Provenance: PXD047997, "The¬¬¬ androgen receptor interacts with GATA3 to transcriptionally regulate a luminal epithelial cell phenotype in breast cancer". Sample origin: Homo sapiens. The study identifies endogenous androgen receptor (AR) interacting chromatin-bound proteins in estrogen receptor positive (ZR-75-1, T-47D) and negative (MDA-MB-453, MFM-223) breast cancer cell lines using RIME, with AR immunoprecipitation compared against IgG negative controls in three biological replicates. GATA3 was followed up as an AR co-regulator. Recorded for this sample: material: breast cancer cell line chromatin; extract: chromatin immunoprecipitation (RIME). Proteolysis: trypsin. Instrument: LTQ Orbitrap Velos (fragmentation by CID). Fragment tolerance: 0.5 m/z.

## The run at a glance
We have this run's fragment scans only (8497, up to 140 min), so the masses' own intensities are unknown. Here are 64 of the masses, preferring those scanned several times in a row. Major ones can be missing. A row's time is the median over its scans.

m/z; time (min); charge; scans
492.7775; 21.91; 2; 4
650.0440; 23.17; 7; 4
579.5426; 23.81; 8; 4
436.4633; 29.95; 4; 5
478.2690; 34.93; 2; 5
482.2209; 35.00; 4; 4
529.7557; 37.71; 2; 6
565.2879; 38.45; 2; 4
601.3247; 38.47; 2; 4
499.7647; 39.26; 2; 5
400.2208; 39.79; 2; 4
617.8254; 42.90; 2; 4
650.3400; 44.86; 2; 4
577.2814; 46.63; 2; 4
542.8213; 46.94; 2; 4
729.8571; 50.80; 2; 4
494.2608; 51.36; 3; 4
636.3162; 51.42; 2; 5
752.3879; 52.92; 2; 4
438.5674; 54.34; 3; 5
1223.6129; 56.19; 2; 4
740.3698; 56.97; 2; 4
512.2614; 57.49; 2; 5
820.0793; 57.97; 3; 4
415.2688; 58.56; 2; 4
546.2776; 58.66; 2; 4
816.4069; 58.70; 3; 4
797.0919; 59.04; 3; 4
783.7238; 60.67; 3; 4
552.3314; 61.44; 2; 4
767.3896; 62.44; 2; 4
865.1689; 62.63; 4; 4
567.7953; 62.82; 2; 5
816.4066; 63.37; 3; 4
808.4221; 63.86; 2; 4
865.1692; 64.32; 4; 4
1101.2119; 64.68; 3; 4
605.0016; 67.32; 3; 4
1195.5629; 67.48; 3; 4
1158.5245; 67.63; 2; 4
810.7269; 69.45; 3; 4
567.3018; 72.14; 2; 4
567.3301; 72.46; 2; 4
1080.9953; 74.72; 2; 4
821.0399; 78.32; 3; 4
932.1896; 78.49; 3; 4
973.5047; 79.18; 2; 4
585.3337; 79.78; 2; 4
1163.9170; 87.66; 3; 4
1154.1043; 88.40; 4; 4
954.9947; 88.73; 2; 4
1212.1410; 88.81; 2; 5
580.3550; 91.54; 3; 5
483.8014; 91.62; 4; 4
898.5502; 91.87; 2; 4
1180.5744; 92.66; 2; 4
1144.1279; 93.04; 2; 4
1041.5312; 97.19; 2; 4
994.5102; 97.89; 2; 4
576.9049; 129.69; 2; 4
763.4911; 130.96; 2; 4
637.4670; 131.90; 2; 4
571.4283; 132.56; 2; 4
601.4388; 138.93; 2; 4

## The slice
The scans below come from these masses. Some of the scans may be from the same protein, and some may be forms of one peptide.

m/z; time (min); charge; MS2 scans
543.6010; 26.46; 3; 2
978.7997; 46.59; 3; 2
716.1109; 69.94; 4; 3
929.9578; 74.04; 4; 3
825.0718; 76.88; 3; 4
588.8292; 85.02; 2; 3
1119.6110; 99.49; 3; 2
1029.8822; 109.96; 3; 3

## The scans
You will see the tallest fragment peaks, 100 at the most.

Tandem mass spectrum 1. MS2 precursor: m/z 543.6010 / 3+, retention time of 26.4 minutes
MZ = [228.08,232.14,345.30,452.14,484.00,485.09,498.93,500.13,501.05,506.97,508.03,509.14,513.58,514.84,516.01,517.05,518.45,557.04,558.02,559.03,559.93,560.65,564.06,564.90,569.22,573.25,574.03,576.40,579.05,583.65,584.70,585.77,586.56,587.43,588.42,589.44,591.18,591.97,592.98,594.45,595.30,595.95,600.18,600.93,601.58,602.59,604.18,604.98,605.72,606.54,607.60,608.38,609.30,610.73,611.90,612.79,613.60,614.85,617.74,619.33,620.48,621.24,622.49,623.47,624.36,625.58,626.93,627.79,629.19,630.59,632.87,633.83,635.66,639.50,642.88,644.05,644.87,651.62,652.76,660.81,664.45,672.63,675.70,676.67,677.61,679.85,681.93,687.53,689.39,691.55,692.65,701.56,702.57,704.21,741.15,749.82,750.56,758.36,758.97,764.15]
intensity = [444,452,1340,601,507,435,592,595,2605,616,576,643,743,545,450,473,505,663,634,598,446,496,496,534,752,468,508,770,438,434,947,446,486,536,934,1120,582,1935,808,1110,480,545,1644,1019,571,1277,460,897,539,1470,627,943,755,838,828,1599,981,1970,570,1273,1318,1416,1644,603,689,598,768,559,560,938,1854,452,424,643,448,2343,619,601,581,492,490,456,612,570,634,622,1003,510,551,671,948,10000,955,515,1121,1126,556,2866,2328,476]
Peak annotations:
228.08: b2
501.05: y9++
589.44: y5
600.18: y11++
620.48: b12++
629.19: b6
644.05: y12++
701.56: y13++
758.36: y14++ or y7-NH3
Call: LNDSQAPKADAQQN(deam)K
Est. probability: 60%
Next best: LNDSQAPKADAQQ(deam)NK (confidence 20%); LNDSQAPKADAQ(deam)QNK (confidence 10%)
These differ only in where the modification sits.
Protein: Immunoglobulin G-binding protein A (spa, P38507, Staphylococcus aureus), a common contaminant

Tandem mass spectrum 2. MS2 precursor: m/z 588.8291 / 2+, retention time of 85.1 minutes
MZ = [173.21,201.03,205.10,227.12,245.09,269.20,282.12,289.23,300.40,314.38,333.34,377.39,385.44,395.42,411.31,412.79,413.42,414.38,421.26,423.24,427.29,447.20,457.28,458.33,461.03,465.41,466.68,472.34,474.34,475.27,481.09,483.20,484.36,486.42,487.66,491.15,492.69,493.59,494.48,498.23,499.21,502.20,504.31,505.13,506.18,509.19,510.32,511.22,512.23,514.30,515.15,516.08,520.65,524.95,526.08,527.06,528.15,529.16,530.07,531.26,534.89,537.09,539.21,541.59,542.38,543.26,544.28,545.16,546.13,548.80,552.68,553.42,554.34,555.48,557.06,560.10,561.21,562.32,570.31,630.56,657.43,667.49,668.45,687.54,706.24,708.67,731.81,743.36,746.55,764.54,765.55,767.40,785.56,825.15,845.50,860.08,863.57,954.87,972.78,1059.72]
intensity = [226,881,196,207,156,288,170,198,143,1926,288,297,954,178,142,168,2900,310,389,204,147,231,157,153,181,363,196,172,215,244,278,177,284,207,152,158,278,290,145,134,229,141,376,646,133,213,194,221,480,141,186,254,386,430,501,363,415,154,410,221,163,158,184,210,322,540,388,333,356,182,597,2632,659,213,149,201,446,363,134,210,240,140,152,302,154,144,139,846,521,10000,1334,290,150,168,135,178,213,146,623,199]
Peak annotations:
173.21: a2
314.38: b3
385.44: a4
413.42: b4
414.38: b4 iso1
465.41: y4
746.55: y7-H2O
764.54: y7
765.55: y7 iso1
863.57: y8
972.78: b9
Call: SLLVPSDFLSV
Est. probability: 99%
Protein: Cell cycle and apoptosis regulator protein 2 (CCAR2, Q8N163)

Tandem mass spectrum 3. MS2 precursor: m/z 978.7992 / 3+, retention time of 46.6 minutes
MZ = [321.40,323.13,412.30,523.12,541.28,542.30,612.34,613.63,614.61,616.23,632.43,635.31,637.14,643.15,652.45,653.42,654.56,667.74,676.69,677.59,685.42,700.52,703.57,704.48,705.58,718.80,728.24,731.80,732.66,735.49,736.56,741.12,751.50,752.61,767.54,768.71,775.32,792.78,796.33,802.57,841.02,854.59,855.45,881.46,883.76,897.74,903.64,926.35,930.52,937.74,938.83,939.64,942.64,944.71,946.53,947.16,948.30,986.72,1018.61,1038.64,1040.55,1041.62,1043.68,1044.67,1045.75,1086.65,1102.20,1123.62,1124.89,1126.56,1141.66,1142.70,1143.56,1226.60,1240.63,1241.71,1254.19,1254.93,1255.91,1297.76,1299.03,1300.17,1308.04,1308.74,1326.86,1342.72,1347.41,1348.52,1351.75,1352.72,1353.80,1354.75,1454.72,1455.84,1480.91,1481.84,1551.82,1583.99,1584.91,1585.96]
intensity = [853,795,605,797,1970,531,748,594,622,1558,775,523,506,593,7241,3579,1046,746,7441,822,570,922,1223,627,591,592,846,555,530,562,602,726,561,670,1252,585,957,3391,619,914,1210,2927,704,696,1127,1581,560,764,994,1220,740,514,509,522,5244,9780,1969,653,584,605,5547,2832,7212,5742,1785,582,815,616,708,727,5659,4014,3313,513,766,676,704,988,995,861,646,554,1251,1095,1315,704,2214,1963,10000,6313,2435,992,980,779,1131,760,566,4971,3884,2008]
Peak annotations:
321.40: y3
652.45: y6
653.42: y6 iso1
676.69: y13++
728.24: b15++
741.12: y14++
767.54: y7
768.71: y7 iso1
792.78: b16++
854.59: y8
855.45: y8 iso1
897.74: b18++
937.74: y19-H2O++
946.53: y19++
1040.55: y10
1041.62: y10 iso1
1043.68: b10
1044.67: b10 iso1
1141.66: y11
1142.70: y11 iso1
1254.19: y25++
1297.76: y26++
1308.04: b26++
1308.74: b13-H2O
1326.86: b13
1347.41: y27++
1351.75: y13
1352.72: y13 iso1
1454.72: b15
1455.84: b15 iso1
1480.91: y14
1481.84: y14 iso1
1551.82: y15
1583.99: b16
1584.91: b16 iso1
Call: IQVSSEKEAAPDAGAEPITADSDPAYSSK
Est. probability: 99%
Protein: Cell cycle and apoptosis regulator protein 2 (CCAR2, Q8N163)

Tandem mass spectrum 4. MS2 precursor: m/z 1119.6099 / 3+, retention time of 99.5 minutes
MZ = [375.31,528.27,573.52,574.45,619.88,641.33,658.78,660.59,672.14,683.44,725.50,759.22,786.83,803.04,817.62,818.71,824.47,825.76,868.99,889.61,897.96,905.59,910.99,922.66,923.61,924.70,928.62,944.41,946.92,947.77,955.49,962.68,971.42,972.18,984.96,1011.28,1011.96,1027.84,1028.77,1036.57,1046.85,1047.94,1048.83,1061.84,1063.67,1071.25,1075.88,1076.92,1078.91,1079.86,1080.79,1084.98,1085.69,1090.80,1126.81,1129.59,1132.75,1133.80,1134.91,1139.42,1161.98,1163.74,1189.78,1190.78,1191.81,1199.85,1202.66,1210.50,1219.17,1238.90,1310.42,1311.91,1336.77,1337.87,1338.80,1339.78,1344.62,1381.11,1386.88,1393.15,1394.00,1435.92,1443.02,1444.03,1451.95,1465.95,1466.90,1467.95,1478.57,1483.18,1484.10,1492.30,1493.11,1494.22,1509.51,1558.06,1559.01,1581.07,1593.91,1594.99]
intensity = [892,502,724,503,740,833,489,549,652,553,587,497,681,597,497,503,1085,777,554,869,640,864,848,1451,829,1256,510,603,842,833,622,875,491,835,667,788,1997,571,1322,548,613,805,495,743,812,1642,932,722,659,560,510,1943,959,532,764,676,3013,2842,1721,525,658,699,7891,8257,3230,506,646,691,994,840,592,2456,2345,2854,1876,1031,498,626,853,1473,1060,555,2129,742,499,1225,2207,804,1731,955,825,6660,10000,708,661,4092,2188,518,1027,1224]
Peak annotations:
375.31: y3
573.52: y5
725.50: b7
824.47: b8
889.61: y16++
905.59: y8-NH3 or b9-H2O
922.66: y8
946.92: b18++
1011.28: b19++
1075.88: b20-H2O++
1084.98: b20++
1132.75: y10
1161.98: b22++
1189.78: y11
1238.90: b12
1336.77: y12
1393.15: b26++
1465.95: y13
1483.18: b28-H2O++
1492.30: b28++
1593.91: y14
1594.99: y14 iso1
Call: IRGLIDGVVEADLVEALQEFGPISYVVVMPK
Est. probability: 99%
Protein: Heterogeneous nuclear ribonucleoprotein L (HNRNPL, P14866)

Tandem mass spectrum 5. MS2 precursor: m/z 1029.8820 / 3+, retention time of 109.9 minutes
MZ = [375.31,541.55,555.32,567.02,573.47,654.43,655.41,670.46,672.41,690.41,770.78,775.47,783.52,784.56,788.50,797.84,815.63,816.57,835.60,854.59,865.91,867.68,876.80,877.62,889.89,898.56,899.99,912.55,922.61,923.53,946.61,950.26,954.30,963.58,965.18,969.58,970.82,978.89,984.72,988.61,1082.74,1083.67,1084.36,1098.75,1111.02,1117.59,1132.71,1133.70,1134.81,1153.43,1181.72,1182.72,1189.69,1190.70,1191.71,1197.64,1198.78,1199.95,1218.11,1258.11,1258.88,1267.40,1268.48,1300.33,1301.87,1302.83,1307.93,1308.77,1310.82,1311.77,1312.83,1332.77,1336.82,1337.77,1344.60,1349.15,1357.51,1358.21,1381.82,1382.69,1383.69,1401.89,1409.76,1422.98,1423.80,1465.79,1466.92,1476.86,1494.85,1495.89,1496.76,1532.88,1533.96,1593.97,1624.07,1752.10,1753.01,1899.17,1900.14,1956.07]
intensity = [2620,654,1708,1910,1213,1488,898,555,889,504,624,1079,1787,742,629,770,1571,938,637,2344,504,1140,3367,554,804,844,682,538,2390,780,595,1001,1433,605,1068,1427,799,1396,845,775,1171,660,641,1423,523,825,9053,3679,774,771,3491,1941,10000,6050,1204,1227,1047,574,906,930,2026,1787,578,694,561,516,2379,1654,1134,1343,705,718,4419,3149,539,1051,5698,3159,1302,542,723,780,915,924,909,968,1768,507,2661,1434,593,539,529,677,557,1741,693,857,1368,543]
Compared with scan 4, the neutral mass is about 269.18 Da lighter. Shared peaks include scan 4's y5, y8, y10, y11, y12, y13, y14 and y16++. Shifted by that mass, divided by the ion's charge: scan 4's b8 to 555.32 (b6 here), b12 to 969.58 (b10 here), b19++ to 876.80 (b17++ here), b20++ to 950.26 (b18++ here), b28++ to 1357.51 (b26++ here).
Peak annotations:
375.31: y3
555.32: b6
567.02: y10++
573.47: y5
654.43: b7
672.41: y6
783.52: b8
784.56: b8 iso1
788.50: y14-H2O++
835.60: y7
854.59: b9
867.68: b17-H2O++
876.80: b17++
889.89: y16++
922.61: y8
923.53: y8 iso1
950.26: b18++
954.30: y17++
969.58: b10
978.89: b19++
1082.74: b11
1117.59: y20++
1132.71: y10
1133.70: y10 iso1
1153.43: y21++
1181.72: b12
1182.72: b12 iso1
1189.69: y11
1190.70: y11 iso1
1218.11: y22++
1258.11: b24++ or y23-H2O++
1267.40: y23++
1307.93: b25++ or y24-H2O++
1310.82: b13
1336.82: y12
1337.77: y12 iso1
1357.51: b26++
1381.82: b14
1382.69: b14 iso1
1422.98: b27++
1465.79: y13
1476.86: b15-H2O
1494.85: b15
1495.89: b15 iso1
1593.97: y14
1752.10: b17
1753.01: b17 iso1
1899.17: b18
1956.07: b19
Call: GLIDGVVEADLVEALQEFGPISYVVVMPK
Est. probability: 99%
Protein: Heterogeneous nuclear ribonucleoprotein L (HNRNPL, P14866)

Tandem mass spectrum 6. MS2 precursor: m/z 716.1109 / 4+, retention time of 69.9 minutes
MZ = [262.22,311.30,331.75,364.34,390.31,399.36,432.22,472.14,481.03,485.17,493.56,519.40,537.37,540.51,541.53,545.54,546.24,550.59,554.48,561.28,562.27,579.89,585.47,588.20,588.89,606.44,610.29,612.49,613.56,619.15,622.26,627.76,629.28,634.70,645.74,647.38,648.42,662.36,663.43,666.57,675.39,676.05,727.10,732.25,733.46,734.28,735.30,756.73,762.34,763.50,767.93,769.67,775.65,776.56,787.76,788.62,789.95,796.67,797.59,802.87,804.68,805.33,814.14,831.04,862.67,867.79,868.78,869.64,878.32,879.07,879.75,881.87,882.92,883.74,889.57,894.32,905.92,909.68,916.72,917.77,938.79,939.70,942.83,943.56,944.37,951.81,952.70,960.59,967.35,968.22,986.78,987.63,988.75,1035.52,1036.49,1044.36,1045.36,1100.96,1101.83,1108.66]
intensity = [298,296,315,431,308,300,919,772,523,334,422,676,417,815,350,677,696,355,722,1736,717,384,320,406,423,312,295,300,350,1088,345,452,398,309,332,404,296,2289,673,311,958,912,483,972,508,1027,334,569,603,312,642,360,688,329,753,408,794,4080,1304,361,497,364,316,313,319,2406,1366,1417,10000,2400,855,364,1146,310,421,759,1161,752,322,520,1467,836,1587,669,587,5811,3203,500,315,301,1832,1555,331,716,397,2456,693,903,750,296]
Peak annotations:
262.22: b2
390.31: b3
432.22: y3
519.40: b4
561.28: y4
562.27: y4 iso1
619.15: y10++
647.38: b5
662.36: y5
663.43: y5 iso1
675.39: y11++
732.25: y12++
734.28: b18+++
796.67: y13++
867.79: y21+++
878.32: y14++
938.79: b15++
951.81: y15++
960.59: b8
1044.36: y17++ or b17++
1100.96: b18++
Call: FNKEQQNAFYEILHLPNLTEEQR
Est. probability: 99%
Protein: Immunoglobulin G-binding protein A (spa, P38507, Staphylococcus aureus), a common contaminant

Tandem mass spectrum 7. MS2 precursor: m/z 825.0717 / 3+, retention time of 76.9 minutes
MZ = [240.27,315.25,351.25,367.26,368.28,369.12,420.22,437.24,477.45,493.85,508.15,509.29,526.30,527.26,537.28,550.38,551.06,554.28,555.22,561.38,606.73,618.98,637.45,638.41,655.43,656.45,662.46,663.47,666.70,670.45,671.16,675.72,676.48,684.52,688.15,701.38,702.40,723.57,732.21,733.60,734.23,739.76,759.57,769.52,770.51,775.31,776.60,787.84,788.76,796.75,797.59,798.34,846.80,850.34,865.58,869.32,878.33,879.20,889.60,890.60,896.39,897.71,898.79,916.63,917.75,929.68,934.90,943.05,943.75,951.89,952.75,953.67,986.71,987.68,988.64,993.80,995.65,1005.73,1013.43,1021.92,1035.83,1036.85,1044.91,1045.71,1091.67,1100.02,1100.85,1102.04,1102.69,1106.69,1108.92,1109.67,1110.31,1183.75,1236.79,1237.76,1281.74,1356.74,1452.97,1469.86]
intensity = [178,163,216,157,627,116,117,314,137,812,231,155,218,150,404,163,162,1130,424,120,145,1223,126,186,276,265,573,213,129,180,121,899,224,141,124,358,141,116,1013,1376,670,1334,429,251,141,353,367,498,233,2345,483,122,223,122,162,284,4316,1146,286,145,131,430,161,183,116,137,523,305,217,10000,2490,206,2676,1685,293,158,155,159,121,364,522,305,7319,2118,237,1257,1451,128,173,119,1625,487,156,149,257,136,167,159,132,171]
Compared with scan 6, the neutral mass is about 388.22 Da lighter. The peaks in common include scan 6's y5, y10++, y11++, y12++, y13++, y14++ and y15++.
Peak annotations:
368.28: b3-H2O
369.12: b3-H2O iso1
493.85: y8++
554.28: b5-H2O
555.22: b5-H2O iso1
618.98: y10++
662.46: y5
663.47: y5 iso1
675.72: y11++
701.38: b6-H2O
702.40: b6-H2O iso1
732.21: y12++
733.60: y18-H2O+++
739.76: y18+++
796.75: y13++
878.33: y14++
889.60: y7
890.60: y7 iso1
897.71: b15-H2O++
951.89: y15++
986.71: y8
987.68: y8 iso1
1021.92: b17++
1035.83: y17-H2O++
1044.91: y17++
1108.92: y18++
1236.79: y10
Call: EQQN(deam)AFYEILHLPNLTEEQR
Est. probability: 80%
Next best: something else (confidence 20%)
Protein: Immunoglobulin G-binding protein A (spa, P38507, Staphylococcus aureus), a common contaminant, if the peptide is right

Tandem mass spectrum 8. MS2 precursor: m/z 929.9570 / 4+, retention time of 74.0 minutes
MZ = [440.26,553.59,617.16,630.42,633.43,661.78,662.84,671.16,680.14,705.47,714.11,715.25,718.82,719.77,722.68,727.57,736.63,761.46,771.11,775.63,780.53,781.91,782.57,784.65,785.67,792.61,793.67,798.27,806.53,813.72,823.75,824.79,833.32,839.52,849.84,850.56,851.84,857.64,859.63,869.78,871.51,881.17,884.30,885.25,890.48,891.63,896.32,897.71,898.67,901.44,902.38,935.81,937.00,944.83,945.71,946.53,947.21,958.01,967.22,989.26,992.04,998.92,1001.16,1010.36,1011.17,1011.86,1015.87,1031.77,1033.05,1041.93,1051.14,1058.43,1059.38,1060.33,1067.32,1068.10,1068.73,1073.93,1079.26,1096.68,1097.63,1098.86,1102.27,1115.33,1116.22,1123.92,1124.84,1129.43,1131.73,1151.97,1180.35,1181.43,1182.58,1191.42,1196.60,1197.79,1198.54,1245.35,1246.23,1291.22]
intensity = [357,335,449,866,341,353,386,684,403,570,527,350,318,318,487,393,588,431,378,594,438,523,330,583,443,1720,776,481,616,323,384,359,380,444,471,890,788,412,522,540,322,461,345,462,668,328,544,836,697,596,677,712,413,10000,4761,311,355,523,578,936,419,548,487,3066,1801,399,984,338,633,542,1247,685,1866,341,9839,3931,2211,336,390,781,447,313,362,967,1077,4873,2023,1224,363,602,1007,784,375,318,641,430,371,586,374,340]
Peak annotations:
630.42: y16+++
633.43: b5
761.46: b6
792.61: y7
793.67: y7 iso1
944.83: y16++
1010.36: y17++
1067.32: y18++
1068.73: b18-H2O++
1123.92: y19++
1180.35: y20++
Call: FNKDQQSAFYEILNMPNLNEEQRN(deam)GFIQSLK
Est. probability: 25%
Next best: FNKDQQSAFYEILNMPNLNEEQRNGFIQ(deam)SLK (confidence 5%); something else (confidence 70%)
These differ only in where the modification sits.
Protein: Immunoglobulin G-binding protein A (spa, P38507, Staphylococcus aureus), a common contaminant, if the peptide is right

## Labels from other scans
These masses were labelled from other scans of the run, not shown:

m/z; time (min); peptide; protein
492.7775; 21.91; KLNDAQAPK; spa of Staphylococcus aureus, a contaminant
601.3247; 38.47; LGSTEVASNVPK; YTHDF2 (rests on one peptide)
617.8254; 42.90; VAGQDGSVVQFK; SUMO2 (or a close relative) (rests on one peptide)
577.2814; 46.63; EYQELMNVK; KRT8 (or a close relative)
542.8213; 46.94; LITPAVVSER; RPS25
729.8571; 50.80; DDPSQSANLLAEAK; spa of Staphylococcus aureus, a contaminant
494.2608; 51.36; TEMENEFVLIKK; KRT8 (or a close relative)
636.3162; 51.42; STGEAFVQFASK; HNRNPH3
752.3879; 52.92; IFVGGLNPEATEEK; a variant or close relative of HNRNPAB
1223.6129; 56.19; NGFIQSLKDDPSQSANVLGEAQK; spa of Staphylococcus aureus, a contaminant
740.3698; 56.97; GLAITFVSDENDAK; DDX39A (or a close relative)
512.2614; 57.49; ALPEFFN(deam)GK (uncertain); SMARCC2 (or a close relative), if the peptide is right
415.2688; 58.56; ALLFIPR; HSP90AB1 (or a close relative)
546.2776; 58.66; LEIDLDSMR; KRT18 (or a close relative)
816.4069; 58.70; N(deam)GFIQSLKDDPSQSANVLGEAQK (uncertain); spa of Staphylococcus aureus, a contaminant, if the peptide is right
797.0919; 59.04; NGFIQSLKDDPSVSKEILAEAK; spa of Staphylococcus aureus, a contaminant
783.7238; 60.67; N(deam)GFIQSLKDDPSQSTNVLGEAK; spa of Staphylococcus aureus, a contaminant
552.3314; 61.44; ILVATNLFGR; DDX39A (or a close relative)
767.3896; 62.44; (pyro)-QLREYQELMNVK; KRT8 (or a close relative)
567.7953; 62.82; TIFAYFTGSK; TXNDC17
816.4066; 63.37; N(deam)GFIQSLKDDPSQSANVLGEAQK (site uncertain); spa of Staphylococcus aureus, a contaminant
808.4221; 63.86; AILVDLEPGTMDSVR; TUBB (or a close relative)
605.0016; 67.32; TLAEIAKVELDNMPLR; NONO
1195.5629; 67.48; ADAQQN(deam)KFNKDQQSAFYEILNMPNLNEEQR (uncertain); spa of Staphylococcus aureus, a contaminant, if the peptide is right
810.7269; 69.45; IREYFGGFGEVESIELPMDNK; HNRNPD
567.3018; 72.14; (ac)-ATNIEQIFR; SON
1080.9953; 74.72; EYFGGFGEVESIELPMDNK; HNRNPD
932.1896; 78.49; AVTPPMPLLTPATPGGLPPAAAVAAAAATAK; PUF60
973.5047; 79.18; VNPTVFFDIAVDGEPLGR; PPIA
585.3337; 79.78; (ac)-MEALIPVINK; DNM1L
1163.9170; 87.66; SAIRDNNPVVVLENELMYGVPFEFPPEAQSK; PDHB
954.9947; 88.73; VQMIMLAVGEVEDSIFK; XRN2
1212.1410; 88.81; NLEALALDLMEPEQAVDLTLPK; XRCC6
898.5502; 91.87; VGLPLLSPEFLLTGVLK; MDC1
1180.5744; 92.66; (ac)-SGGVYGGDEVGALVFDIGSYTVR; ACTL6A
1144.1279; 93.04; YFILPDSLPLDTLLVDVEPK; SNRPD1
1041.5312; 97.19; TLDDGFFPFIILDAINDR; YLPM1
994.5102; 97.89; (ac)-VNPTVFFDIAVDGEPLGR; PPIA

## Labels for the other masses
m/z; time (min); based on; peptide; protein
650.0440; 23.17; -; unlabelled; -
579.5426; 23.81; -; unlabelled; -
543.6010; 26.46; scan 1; LNDSQAPKADAQQN(deam)K (site uncertain); spa of Staphylococcus aureus, a contaminant
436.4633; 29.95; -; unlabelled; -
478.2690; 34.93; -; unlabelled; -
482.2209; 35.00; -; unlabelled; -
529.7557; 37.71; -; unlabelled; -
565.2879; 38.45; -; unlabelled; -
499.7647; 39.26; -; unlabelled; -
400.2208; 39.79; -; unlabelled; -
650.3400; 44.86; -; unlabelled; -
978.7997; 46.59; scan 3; IQVSSEKEAAPDAGAEPITADSDPAYSSK; CCAR2
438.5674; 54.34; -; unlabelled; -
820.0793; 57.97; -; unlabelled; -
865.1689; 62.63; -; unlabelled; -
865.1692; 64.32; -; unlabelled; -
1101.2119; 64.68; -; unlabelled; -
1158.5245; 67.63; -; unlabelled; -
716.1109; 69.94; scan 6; FNKEQQNAFYEILHLPNLTEEQR; spa of Staphylococcus aureus, a contaminant
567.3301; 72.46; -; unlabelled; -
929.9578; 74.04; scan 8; FNKDQQSAFYEILNMPNLNEEQRN(deam)GFIQSLK (only a guess); spa of Staphylococcus aureus, a contaminant, if the peptide is right
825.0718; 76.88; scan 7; EQQN(deam)AFYEILHLPNLTEEQR (uncertain); spa of Staphylococcus aureus, a contaminant, if the peptide is right
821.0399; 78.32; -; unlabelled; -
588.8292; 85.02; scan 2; SLLVPSDFLSV; CCAR2
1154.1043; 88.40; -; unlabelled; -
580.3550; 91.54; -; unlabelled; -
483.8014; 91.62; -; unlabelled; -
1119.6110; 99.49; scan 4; IRGLIDGVVEADLVEALQEFGPISYVVVMPK; HNRNPL
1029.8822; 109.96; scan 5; GLIDGVVEADLVEALQEFGPISYVVVMPK; HNRNPL
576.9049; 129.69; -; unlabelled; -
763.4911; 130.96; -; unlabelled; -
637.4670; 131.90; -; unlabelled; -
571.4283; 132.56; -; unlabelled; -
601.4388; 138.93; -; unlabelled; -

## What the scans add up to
- Scans 1 and 6: 2 peptides of Immunoglobulin G-binding protein A (spa, P38507, Staphylococcus aureus), a common contaminant. These scans cover residues 85-99 and 274-296 of its 508 residues. Scans 7 and 8 may belong here too.
- Scans 2 and 3: 2 peptides of Cell cycle and apoptosis regulator protein 2 (CCAR2, Q8N163). These scans cover residues 249-259 and 281-309 of its 923 residues.
- Scans 4 and 5: 2 peptides of Heterogeneous nuclear ribonucleoprotein L (HNRNPL, P14866). These scans cover residues 106-136 of its 589 residues.